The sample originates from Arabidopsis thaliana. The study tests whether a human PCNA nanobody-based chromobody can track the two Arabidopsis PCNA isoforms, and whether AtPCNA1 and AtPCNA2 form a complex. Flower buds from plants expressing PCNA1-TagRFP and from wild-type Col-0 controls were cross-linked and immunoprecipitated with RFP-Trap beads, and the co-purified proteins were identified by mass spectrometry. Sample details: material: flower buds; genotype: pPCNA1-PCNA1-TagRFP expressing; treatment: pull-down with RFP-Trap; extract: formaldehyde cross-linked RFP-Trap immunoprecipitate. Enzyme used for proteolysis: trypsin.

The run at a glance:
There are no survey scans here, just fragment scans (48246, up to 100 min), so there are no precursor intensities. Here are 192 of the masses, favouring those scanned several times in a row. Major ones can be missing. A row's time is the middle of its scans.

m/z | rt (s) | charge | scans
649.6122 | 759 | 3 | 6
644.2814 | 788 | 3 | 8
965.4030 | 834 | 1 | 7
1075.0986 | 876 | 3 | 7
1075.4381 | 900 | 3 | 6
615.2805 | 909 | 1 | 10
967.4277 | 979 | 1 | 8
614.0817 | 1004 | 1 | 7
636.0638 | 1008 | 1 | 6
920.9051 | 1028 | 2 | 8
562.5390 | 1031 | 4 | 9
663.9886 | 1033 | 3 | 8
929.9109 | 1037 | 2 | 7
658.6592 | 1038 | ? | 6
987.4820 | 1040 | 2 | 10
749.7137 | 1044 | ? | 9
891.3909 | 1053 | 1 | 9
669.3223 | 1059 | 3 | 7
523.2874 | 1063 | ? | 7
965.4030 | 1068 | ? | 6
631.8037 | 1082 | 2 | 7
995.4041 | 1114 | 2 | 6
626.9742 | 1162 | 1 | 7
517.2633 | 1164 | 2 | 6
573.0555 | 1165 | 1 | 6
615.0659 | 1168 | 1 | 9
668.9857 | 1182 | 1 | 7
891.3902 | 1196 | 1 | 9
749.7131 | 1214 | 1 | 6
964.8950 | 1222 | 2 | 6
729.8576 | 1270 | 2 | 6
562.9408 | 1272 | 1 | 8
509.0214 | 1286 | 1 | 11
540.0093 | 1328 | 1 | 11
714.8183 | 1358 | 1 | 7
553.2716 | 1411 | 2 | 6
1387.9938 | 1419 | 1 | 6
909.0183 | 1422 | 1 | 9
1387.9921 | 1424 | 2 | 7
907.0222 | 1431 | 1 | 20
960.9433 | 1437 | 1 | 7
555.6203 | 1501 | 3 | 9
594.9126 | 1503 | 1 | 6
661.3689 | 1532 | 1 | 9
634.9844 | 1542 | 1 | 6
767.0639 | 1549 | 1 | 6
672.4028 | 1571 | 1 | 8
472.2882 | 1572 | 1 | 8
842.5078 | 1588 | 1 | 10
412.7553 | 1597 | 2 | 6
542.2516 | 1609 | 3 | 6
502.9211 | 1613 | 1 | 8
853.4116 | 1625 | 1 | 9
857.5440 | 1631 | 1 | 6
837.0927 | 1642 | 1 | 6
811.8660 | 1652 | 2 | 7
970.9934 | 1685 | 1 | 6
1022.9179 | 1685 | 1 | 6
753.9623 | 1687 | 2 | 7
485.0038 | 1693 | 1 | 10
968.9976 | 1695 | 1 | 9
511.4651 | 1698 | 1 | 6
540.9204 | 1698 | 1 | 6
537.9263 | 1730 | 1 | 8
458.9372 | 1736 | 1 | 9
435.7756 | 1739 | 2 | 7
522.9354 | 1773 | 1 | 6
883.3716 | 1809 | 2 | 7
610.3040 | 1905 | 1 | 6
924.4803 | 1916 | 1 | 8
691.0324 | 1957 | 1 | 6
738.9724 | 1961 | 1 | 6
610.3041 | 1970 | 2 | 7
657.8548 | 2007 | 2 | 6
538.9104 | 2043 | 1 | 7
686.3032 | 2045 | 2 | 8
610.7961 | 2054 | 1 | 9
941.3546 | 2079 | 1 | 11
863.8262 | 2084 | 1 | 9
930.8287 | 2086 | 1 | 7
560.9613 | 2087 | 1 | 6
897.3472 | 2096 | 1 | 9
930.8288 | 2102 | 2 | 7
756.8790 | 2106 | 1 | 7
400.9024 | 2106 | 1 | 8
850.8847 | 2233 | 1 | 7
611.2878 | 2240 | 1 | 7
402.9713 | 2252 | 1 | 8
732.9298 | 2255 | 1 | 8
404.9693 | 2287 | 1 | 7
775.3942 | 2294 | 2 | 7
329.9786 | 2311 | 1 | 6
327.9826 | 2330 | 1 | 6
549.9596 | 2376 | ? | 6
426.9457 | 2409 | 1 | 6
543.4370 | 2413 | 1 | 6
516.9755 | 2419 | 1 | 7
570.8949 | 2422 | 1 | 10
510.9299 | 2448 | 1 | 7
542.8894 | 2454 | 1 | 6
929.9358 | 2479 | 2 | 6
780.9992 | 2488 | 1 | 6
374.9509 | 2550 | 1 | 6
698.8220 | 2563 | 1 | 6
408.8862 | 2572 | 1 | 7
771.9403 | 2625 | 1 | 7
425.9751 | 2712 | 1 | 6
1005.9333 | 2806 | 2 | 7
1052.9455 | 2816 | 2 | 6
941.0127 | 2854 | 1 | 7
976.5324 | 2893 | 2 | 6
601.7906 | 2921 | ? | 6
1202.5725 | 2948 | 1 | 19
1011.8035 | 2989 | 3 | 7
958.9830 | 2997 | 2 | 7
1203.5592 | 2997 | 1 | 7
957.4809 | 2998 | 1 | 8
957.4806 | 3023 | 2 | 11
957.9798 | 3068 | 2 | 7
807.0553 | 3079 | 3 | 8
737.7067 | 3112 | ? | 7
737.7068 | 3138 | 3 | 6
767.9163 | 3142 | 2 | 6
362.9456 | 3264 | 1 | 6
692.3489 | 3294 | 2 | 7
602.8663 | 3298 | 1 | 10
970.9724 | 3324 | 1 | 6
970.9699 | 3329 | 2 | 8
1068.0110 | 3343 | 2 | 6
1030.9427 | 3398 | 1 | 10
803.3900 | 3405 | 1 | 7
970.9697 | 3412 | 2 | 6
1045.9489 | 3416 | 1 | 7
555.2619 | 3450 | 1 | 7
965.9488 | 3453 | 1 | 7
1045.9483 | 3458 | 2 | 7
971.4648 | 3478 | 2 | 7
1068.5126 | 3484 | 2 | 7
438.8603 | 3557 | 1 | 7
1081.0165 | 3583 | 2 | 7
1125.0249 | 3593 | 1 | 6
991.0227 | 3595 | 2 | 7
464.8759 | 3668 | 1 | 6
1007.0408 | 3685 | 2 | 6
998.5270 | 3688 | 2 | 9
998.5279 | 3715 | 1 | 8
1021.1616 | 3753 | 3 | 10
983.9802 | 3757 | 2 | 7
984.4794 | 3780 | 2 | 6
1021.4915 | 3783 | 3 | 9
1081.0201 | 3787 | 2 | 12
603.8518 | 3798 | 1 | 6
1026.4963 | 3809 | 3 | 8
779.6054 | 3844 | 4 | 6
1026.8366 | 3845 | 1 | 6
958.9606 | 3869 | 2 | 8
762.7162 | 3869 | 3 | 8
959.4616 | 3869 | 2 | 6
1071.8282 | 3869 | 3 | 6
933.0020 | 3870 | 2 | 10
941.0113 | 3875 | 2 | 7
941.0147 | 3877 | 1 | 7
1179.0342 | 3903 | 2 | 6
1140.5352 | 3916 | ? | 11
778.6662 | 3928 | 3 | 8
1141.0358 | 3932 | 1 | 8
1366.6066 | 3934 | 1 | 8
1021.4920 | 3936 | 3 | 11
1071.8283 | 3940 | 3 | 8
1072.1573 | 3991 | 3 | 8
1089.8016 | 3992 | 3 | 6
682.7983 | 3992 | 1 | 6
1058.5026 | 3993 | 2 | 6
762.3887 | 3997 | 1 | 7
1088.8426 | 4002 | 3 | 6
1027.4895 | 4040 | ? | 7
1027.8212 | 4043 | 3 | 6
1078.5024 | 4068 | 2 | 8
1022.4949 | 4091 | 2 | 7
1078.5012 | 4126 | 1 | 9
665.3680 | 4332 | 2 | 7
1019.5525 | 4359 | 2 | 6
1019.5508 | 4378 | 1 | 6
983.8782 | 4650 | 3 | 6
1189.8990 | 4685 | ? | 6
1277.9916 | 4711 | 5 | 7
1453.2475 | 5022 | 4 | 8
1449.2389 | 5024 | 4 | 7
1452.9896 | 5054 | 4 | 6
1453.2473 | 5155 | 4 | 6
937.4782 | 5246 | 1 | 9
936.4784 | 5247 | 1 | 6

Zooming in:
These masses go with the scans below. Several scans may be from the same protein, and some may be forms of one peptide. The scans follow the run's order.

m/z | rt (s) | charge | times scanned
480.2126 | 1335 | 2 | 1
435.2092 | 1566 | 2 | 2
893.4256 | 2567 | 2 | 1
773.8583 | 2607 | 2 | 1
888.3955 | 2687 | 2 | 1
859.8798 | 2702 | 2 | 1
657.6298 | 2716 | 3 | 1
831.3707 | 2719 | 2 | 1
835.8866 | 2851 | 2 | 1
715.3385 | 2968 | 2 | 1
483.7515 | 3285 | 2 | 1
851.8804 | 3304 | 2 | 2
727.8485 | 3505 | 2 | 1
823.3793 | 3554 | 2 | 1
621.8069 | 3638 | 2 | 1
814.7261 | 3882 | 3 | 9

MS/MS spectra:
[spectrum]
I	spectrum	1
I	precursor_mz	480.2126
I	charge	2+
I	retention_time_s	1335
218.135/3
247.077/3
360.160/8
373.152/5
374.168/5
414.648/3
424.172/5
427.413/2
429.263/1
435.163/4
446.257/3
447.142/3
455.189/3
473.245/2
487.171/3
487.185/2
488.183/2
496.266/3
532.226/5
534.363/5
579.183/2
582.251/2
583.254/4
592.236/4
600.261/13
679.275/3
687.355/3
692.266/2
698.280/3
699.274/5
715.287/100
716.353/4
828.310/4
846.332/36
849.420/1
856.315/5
Potential peptides:
  LMDIDSEH: 0.98
Matched peaks: [(487.185, "y4"), (600.261, "y5 +I"), (715.287, "y6 +D"), (846.332, "y7 +M"), (360.160, "b3 +LMD"), (473.245, "b4 +I"), (582.251, "y5-H2O"), (828.310, "y7-H2O"), (247.077, "int(MD)")]

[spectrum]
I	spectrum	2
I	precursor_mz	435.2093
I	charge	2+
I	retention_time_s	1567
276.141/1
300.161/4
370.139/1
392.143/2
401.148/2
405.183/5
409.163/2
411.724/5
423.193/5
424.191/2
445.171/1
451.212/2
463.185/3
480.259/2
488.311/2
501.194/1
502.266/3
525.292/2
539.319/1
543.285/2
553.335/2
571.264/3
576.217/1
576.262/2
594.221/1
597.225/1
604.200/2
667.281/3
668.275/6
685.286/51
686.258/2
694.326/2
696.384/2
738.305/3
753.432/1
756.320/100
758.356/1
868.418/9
Potential peptides:
  IADFEM(ox)K: 0.95
Matched peaks: [(423.193, "y3 +EM(ox)K"), (685.286, "y5 +DF"), (756.320, "y6 +A"), (300.161, "b3 +IAD"), (576.262, "b5 +FE"), (405.183, "y3-H2O"), (667.281, "y5-H2O"), (738.305, "y6-H2O"), (392.143, "int(DFE)"), (463.185, "int(ADFE)")]

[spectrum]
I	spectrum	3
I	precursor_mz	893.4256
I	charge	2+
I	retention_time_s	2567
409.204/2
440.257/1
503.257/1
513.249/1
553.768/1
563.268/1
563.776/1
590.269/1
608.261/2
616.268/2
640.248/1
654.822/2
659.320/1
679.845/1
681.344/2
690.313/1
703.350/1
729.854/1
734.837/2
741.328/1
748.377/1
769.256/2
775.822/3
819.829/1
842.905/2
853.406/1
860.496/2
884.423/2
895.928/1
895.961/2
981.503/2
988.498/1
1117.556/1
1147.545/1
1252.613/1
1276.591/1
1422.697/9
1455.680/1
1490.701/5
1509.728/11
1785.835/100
Potential peptides:
  FESPTQDKIADFEMK: 0.85
Matched peaks: [(853.406, "y7"), (981.503, "y8 +K"), (1422.697, "y12"), (1509.728, "y13 +S"), (690.313, "b6"), (1117.556, "b10"), (1490.701, "b13-H2O"), (884.423, "parent-H2O^2"), (1785.835, "parent")]

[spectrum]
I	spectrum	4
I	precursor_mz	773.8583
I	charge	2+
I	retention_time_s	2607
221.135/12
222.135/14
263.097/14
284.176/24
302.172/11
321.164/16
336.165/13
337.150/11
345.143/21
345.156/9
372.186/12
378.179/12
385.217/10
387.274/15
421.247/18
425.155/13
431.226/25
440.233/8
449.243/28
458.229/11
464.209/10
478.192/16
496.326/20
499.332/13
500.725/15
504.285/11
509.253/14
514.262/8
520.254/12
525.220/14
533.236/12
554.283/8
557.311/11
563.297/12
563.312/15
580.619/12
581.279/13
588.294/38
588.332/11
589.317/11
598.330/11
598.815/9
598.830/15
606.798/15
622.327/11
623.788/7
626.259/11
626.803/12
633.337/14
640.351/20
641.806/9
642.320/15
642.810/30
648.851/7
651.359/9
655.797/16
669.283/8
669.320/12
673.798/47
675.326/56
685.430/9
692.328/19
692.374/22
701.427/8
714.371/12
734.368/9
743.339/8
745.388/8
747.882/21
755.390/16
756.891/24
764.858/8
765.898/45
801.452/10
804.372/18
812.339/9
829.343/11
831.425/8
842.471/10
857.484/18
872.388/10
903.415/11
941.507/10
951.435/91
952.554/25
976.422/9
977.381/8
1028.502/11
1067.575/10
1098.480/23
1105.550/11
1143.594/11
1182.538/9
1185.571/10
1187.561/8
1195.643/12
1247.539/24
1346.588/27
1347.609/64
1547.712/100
Potential peptides:
  TVTFM(ox)FESPTQDK: 0.99
Matched peaks: [(588.294, "y5"), (675.326, "y6 +S"), (804.372, "y7 +E"), (951.435, "y8 +F"), (1098.480, "y9 +M(ox)"), (1346.588, "y11 +TF"), (673.798, "y11^2"), (302.172, "b3 +TVT"), (449.243, "b4 +F"), (743.339, "b6 +M(ox)F"), (872.388, "b7 +E"), (372.186, "y3-H2O"), (431.226, "b4-H2O"), (764.858, "parent-H2O^2")]

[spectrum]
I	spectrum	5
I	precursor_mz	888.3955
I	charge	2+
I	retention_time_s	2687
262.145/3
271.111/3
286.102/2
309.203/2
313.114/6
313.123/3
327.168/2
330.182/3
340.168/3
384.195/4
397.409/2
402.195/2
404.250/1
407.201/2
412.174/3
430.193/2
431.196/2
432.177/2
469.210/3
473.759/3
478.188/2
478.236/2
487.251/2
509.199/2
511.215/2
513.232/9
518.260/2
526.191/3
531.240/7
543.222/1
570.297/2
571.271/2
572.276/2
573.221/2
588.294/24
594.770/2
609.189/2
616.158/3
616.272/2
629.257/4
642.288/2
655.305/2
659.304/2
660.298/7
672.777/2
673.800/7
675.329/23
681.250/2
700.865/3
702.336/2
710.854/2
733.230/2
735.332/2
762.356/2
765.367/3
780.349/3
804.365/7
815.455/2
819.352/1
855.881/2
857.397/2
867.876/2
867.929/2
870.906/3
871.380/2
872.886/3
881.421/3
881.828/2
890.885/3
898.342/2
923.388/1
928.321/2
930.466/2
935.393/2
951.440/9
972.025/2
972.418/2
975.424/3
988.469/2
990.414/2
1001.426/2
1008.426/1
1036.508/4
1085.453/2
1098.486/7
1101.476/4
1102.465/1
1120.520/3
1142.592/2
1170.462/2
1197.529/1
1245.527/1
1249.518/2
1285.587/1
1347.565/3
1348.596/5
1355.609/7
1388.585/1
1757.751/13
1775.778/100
Compared with scan 4, the neutral mass is about 229.07 Da heavier. Shared peaks include that scan's y5, y6, y7, y8, y9 and y11^2. Moved by the same mass: that scan's b3 to 531.240 (b6 here), b6 to 972.418 (b9 here), b7 to 1101.476 (b10 here).
Potential peptides:
  GGDTVTFM(ox)FESPTQDK: 0.99
Matched peaks: [(262.145, "y2 +DK"), (588.294, "y5 +PTQ"), (675.329, "y6 +S"), (804.365, "y7 +E"), (951.440, "y8 +F"), (1098.486, "y9 +M(ox)"), (1245.527, "y10 +F"), (673.800, "y11^2 +T"), (430.193, "b5"), (531.240, "b6 +T"), (972.418, "b9 +FM(ox)F"), (1101.476, "b10 +E"), (570.297, "y5-H2O"), (571.271, "y5-NH3"), (313.114, "b4-H2O"), (513.232, "b6-H2O"), (660.298, "b7-H2O"), (1170.462, "b11-H2O"), (402.195, "a5"), (1775.778, "parent"), (327.168, "int(PTQ)")]

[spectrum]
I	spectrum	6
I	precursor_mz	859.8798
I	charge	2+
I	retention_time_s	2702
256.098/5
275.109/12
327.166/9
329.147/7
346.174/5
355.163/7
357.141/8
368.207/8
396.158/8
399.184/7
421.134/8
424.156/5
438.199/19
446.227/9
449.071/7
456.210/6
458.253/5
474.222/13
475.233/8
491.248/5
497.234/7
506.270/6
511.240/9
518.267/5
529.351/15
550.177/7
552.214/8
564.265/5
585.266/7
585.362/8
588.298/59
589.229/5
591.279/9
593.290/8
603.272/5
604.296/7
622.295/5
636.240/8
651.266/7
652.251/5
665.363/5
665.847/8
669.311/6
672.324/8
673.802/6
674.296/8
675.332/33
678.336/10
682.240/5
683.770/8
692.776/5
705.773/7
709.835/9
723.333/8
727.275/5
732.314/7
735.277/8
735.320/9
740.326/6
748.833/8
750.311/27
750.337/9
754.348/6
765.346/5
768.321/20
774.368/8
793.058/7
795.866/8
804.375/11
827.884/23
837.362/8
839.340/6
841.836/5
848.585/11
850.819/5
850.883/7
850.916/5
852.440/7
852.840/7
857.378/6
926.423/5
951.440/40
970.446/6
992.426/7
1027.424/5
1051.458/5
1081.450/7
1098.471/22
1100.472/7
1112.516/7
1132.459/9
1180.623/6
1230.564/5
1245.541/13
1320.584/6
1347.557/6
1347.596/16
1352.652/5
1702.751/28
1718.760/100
Against scan 5, this peptide measures about 57.03 Da lighter. The peaks in common include that scan's y5, y6, y7, y8, y9, y10 and y11^2.
Potential peptides:
  GDTVTFM(ox)FESPTQDK: 0.99
Matched peaks: [(491.248, "y4"), (588.298, "y5 +P"), (675.332, "y6 +S"), (804.375, "y7 +E"), (951.440, "y8 +F"), (1098.471, "y9 +M(ox)"), (1245.541, "y10 +F"), (673.802, "y11^2 +T"), (723.333, "y12^2 +V"), (474.222, "b5"), (768.321, "b7 +FM(ox)"), (1081.450, "y9-NH3"), (765.346, "y13-NH3^2"), (355.163, "b4-H2O"), (456.210, "b5-H2O"), (603.272, "b6-H2O"), (750.311, "b7-H2O"), (446.227, "a5"), (740.326, "a7"), (827.884, "parent-CH4SO^2"), (850.883, "parent-H2O^2"), (1718.760, "parent"), (327.166, "int(PTQ)"), (396.158, "int(TFM(ox))"), (424.156, "int(M(ox)FE)")]

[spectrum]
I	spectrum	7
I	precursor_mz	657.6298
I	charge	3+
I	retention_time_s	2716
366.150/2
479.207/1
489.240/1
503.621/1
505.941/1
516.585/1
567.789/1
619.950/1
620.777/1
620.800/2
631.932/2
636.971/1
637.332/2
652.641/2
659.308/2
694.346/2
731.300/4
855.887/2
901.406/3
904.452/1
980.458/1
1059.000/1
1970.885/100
Potential peptides:
  LM(ox)DIDSEHLGIPDAEYH: 0.90
Matched peaks: [(731.300, "y6"), (366.150, "y6^2"), (901.406, "y8 +GI"), (855.887, "y15^2"), (489.240, "b4"), (479.207, "b8^2"), (620.800, "b11^2 +LGI"), (1970.885, "parent")]

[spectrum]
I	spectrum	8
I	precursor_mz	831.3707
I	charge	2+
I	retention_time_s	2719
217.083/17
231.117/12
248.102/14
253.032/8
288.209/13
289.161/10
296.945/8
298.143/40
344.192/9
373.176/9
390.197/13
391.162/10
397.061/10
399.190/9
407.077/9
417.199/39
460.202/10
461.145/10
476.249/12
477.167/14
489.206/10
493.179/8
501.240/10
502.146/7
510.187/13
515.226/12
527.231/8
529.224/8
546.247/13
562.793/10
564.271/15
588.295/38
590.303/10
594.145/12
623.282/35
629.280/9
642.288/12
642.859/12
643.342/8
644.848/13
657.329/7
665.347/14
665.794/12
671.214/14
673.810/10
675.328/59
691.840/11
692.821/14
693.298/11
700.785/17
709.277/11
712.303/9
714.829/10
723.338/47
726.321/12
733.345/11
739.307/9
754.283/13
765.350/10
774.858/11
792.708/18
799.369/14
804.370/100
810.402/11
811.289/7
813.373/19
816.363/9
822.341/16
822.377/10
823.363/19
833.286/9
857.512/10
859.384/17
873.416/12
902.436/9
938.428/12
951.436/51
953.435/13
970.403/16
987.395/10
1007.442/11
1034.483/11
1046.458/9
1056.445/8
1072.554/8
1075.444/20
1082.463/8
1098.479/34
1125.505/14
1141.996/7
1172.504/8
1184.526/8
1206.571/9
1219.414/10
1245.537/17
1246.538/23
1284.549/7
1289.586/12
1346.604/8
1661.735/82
Relative to scan 6, the neutral mass is about 57.02 Da lighter. Shared peaks include that scan's y5, y6, y7, y8, y9, y10, y11^2 and y12^2. Moved by the same mass: that scan's b5 to 417.199 (b4 here).
Potential peptides:
  DTVTFM(ox)FESPTQDK: 0.99
Matched peaks: [(390.197, "y3 +QDK"), (588.295, "y5 +PT"), (675.328, "y6 +S"), (804.370, "y7 +E"), (951.436, "y8 +F"), (1098.479, "y9 +M(ox)"), (1245.537, "y10 +F"), (623.282, "y10^2"), (1346.604, "y11 +T"), (673.810, "y11^2"), (723.338, "y12^2 +V"), (217.083, "b2 +DT"), (417.199, "b4 +VT"), (564.271, "b5 +F"), (987.395, "b8 +M(ox)FE"), (373.176, "y3-NH3"), (657.329, "y6-H2O"), (1034.483, "y9-CH4SO"), (714.829, "y12-NH3^2"), (765.350, "y13-NH3^2"), (298.143, "b3-H2O"), (399.190, "b4-H2O"), (546.247, "b5-H2O"), (693.298, "b6-H2O"), (1056.445, "b9-H2O"), (799.369, "parent-CH4SO^2"), (822.377, "parent-H2O^2"), (1661.735, "parent"), (1246.538, "y10 M+1")]

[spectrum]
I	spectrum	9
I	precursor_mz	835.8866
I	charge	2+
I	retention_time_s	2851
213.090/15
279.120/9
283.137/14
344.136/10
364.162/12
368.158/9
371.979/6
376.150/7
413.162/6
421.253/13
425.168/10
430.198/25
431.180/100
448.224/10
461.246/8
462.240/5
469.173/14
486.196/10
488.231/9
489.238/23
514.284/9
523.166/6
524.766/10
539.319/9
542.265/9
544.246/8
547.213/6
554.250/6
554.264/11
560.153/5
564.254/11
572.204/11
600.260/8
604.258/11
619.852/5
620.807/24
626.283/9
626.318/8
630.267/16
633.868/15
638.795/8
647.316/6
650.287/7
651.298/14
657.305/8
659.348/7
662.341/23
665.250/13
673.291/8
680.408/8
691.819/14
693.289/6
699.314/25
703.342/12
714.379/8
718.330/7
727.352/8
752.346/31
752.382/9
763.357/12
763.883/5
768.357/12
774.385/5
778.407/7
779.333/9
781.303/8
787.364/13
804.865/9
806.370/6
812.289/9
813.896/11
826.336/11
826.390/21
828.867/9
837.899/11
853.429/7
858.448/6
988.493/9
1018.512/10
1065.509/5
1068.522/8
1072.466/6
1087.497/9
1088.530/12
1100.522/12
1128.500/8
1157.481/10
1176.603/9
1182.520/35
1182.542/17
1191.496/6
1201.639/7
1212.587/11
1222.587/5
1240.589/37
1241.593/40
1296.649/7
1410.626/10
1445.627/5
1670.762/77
Relative to scan 7, the neutral mass is about 300.11 Da lighter. Recurring here: that scan's b4 and b11^2. Shifted by that mass: that scan's y6 to 431.180 (y4 here).
Potential peptides:
  LM(ox)DIDSEHLGIPDAE: 0.99
Matched peaks: [(431.180, "y4"), (714.379, "y7 +LGI"), (1182.520, "y11"), (1410.626, "y13 +DI"), (779.333, "y14^2 +M(ox)"), (376.150, "b3 +LM(ox)D"), (489.238, "b4 +I"), (604.258, "b5 +D"), (564.254, "b10^2"), (1240.589, "b11 +I"), (620.807, "b11^2"), (413.162, "y4-H2O"), (673.291, "b6-H2O"), (1222.587, "b11-H2O"), (1212.587, "a11"), (1670.762, "parent"), (421.253, "int(HLGI)"), (1241.593, "b11 M+1")]

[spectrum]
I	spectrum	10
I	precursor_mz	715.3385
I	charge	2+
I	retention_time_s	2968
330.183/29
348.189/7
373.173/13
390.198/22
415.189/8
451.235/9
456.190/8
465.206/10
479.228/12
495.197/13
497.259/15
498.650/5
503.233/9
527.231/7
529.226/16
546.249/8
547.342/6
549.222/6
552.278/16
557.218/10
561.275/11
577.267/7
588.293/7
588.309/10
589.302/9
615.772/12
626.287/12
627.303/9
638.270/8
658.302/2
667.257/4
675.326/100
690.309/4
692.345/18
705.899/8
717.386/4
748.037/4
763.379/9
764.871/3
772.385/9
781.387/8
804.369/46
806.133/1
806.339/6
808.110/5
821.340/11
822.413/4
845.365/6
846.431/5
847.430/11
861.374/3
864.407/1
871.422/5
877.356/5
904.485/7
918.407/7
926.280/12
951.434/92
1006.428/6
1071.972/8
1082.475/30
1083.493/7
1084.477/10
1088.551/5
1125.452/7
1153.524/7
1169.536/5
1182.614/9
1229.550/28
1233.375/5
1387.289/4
Compared with scan 4, this peptide measures about 117.04 Da lighter. Recurring here: that scan's y5, y6, y7 and y8. Moved by the same mass: that scan's y11 to 1229.550 (y10 here).
Potential peptides:
  VTFMFESPTQDK: 0.99
Matched peaks: [(390.198, "y3 +QDK"), (588.293, "y5 +PT"), (675.326, "y6 +S"), (804.369, "y7 +E"), (951.434, "y8 +F"), (1082.475, "y9 +M"), (1229.550, "y10 +F"), (348.189, "b3 +VTF"), (479.228, "b4 +M"), (373.173, "y3-NH3"), (658.302, "y6-NH3"), (330.183, "b3-H2O"), (451.235, "a4"), (527.231, "int(TFMF)")]

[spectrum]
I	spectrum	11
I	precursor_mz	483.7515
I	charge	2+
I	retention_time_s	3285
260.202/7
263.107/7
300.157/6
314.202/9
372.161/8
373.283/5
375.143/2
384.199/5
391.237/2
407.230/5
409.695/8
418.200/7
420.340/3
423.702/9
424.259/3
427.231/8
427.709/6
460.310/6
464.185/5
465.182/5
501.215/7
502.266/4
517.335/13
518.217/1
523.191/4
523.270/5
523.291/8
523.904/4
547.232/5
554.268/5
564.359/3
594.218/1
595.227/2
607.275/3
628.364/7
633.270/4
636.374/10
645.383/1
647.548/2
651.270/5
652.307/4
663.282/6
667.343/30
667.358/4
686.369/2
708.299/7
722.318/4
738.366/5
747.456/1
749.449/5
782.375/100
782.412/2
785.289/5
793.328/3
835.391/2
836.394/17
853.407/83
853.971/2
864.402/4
Compared with scan 2, the neutral mass is about 97.08 Da heavier. The peaks in common include scan 2's b3. Moved by the same mass: that scan's y5 to 782.375 (y6 here), y6 to 853.407 (y7 here).
Potential peptides:
  IADFEMKL: 0.99
Matched peaks: [(260.202, "y2 +KL"), (391.237, "y3 +M"), (667.343, "y5 +FE"), (782.375, "y6 +D"), (853.407, "y7 +A"), (300.157, "b3 +IAD"), (835.391, "b7"), (418.200, "b7^2"), (502.266, "y4-H2O"), (836.394, "y7-NH3"), (409.695, "b7-NH3^2")]

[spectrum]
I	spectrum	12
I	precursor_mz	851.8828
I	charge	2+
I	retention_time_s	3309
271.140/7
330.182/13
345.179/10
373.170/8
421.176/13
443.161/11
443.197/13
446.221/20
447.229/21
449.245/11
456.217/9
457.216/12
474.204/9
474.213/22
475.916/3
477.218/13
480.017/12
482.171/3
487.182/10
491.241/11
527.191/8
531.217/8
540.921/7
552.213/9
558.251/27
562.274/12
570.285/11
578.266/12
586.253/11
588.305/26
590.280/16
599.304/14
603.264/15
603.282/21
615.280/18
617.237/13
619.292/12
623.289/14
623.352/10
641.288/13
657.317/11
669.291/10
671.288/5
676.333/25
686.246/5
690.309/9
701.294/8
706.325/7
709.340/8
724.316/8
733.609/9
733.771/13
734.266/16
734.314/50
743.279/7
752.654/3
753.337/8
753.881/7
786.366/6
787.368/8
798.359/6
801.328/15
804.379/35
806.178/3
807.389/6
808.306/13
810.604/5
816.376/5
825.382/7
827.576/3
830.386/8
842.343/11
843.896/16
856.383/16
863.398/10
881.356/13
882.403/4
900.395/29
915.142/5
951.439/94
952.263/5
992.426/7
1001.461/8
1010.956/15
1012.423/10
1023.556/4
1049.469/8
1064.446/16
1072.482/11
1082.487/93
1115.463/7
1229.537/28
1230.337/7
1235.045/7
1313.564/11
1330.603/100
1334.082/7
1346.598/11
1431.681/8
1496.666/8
Compared with scan 6, the neutral mass is about 15.99 Da lighter. Recurring here: that scan's b5, y4, y5, y7 and y8. Moved by the same mass: that scan's y9 to 1082.487, y10 to 1229.537.
Potential peptides:
  GDTVTFMFESPTQDK: 0.99
Matched peaks: [(491.241, "y4"), (588.305, "y5 +P"), (804.379, "y7 +ES"), (951.439, "y8 +F"), (1082.487, "y9 +M"), (1229.537, "y10 +F"), (615.280, "y10^2"), (1330.603, "y11 +T"), (373.170, "b4"), (474.213, "b5 +T"), (1115.463, "b10"), (1313.564, "b12 +PT"), (570.285, "y5-H2O"), (657.317, "y6-H2O"), (786.366, "y7-H2O"), (706.325, "y12-H2O^2"), (456.217, "b5-H2O"), (603.282, "b6-H2O"), (734.314, "b7-H2O"), (446.221, "a5")]

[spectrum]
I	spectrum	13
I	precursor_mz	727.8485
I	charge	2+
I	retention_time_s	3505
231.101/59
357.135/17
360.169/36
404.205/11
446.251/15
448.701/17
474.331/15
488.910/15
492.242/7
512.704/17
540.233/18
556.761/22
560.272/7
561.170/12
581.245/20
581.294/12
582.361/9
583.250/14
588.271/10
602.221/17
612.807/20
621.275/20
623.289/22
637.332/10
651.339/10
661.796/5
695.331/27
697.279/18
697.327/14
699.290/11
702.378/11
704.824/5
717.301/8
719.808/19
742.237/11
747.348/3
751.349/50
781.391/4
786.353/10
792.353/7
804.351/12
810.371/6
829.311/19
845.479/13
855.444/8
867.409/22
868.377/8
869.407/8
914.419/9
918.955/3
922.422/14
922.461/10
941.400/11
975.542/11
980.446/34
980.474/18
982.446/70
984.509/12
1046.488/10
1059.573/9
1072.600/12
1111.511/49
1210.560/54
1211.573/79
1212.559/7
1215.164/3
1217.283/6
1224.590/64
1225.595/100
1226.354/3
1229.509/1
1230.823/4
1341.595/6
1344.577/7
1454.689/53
Against scan 1, this peptide measures about 495.27 Da heavier. Shifted by that mass: scan 1's y4 to 982.446 (y9 here), y6 to 1210.560 (y11 here), y7 to 1341.595 (y12 here).
Potential peptides:
  LMDIDSEHLGIPD: 0.99
Matched peaks: [(231.101, "y2 +PD"), (651.339, "y6"), (867.409, "y8 +SE"), (982.446, "y9 +D"), (1210.560, "y11 +DI"), (1341.595, "y12 +M"), (588.271, "b5"), (804.351, "b7 +SE"), (941.400, "b8 +H"), (1111.511, "b10 +LG"), (1224.590, "b11 +I"), (612.807, "b11^2"), (560.272, "a5"), (1454.689, "parent"), (1211.573, "y11 M+1")]

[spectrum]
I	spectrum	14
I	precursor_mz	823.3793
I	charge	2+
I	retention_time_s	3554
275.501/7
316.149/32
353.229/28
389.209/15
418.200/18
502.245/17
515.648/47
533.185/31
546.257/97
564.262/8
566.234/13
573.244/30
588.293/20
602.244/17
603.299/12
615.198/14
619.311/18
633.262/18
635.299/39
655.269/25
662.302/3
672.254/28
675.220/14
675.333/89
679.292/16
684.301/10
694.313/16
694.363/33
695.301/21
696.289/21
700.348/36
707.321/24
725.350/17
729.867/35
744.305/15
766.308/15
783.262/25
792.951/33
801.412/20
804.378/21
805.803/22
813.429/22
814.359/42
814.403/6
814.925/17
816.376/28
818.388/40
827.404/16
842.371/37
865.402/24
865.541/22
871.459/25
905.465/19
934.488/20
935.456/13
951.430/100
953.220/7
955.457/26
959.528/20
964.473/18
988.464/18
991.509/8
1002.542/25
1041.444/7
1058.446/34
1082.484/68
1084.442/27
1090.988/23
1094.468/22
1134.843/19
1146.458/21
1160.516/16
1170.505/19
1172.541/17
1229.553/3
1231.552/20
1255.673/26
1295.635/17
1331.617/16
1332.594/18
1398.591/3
Against scan 8, this peptide measures about 15.98 Da lighter. Recurring here: that scan's b5, y5, y6, y7 and y8. Shifted by that mass: scan 8's y9 to 1082.484, y10 to 1229.553.
Potential peptides:
  DTVTFMFESPTQDK: 0.99
Matched peaks: [(588.293, "y5"), (675.333, "y6 +S"), (804.378, "y7 +E"), (951.430, "y8 +F"), (1082.484, "y9 +M"), (1229.553, "y10 +F"), (316.149, "b3 +DTV"), (564.262, "b5 +TF"), (695.301, "b6 +M"), (842.371, "b7 +F"), (1058.446, "b9 +ES"), (546.257, "b5-H2O"), (814.359, "parent-H2O^2")]

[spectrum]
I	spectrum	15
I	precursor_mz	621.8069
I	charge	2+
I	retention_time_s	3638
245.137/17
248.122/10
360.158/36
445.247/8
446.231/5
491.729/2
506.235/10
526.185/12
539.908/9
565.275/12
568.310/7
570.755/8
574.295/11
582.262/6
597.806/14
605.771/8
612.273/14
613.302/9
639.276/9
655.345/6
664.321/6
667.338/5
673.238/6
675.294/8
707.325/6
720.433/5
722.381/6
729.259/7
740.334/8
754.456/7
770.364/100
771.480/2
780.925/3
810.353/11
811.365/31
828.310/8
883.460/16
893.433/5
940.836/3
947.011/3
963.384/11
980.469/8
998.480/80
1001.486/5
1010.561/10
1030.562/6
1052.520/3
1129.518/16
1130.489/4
Against scan 13, this peptide measures about 212.08 Da lighter. Shifted by that mass: that scan's y9 to 770.364 (y7 here), y11 to 998.480 (y9 here), y12 to 1129.518 (y10 here).
Potential peptides:
  LMDIDSEHLGI: 0.99
Matched peaks: [(568.310, "y5"), (655.345, "y6 +S"), (770.364, "y7 +D"), (883.460, "y8 +I"), (998.480, "y9 +D"), (1129.518, "y10 +M"), (360.158, "b3 +LMD"), (675.294, "b6 +IDS"), (980.469, "y9-H2O"), (613.302, "parent-NH3^2")]

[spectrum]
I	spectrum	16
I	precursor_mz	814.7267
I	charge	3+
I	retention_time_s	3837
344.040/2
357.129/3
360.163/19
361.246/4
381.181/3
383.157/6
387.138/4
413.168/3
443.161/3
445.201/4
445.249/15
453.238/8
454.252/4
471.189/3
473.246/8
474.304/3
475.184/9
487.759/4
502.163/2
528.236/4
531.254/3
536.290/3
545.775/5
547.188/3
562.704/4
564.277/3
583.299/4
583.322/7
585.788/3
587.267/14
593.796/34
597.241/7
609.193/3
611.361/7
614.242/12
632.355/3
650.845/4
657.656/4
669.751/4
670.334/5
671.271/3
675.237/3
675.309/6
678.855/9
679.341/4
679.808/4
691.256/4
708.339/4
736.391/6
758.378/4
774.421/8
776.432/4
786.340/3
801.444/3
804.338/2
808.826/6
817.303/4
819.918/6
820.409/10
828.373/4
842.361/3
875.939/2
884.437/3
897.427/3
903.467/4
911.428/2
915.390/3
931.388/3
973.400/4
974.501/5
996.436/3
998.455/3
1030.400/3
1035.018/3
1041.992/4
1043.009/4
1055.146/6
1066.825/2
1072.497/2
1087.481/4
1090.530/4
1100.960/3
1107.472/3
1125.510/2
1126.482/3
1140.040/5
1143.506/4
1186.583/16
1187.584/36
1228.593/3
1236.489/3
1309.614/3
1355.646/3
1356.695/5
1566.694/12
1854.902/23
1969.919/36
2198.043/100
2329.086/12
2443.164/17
Potential peptides:
  LM(ox)DIDSEH(ox)LGIPDAEYHSIVR: 0.65
Matched peaks: [(474.304, "y4"), (611.361, "y5 +H"), (774.421, "y6 +Y"), (903.467, "y7 +E"), (974.501, "y8 +A"), (487.759, "y8^2"), (1186.583, "y10 +PD"), (593.796, "y10^2"), (1356.695, "y12 +GI"), (678.855, "y12^2"), (2329.086, "y20"), (973.400, "b8"), (1143.506, "b10 +LG"), (1072.497, "y9-NH3"), (670.334, "y12-NH3^2"), (911.428, "y16-NH3^2"), (1125.510, "b10-H2O")]

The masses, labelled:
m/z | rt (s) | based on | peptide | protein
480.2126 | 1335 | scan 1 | LMDIDSEH | PCNA (or a close relative)
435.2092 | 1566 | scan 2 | IADFEM(ox)K | PCNA (or a close relative)
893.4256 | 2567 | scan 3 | FESPTQDKIADFEMK | PCNA (or a close relative)
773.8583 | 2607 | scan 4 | TVTFM(ox)FESPTQDK | PCNA (or a close relative)
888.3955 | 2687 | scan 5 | GGDTVTFM(ox)FESPTQDK | PCNA
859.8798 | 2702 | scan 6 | GDTVTFM(ox)FESPTQDK | PCNA
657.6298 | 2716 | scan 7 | LM(ox)DIDSEHLGIPDAEYH | PCNA (or a close relative)
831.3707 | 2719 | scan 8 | DTVTFM(ox)FESPTQDK | PCNA (or a close relative)
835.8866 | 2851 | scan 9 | LM(ox)DIDSEHLGIPDAE | PCNA (or a close relative)
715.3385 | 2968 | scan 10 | VTFMFESPTQDK | PCNA (or a close relative)
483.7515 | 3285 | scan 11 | IADFEMKL | PCNA (or a close relative)
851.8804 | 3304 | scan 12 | GDTVTFMFESPTQDK | PCNA
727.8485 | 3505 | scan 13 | LMDIDSEHLGIPD | PCNA (or a close relative)
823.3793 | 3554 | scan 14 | DTVTFMFESPTQDK | PCNA (or a close relative)
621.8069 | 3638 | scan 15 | LMDIDSEHLGI | PCNA (or a close relative)
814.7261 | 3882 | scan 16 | LM(ox)DIDSEH(ox)LGIPDAEYHSIVR (uncertain) | PCNA (or a close relative), if the peptide is right

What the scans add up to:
- Scans 1, 2, 3, 4, 5, 6, 7, 8, 9, 10, 11, 12, 13, 14 and 15: 13 peptides of Proliferating cellular nuclear antigen 1 (PCNA, Q9M7Q7). These scans cover residues 95-134 of its 263 residues. 11 of the peptides could also come from a close relative. Scan 16 may belong here too.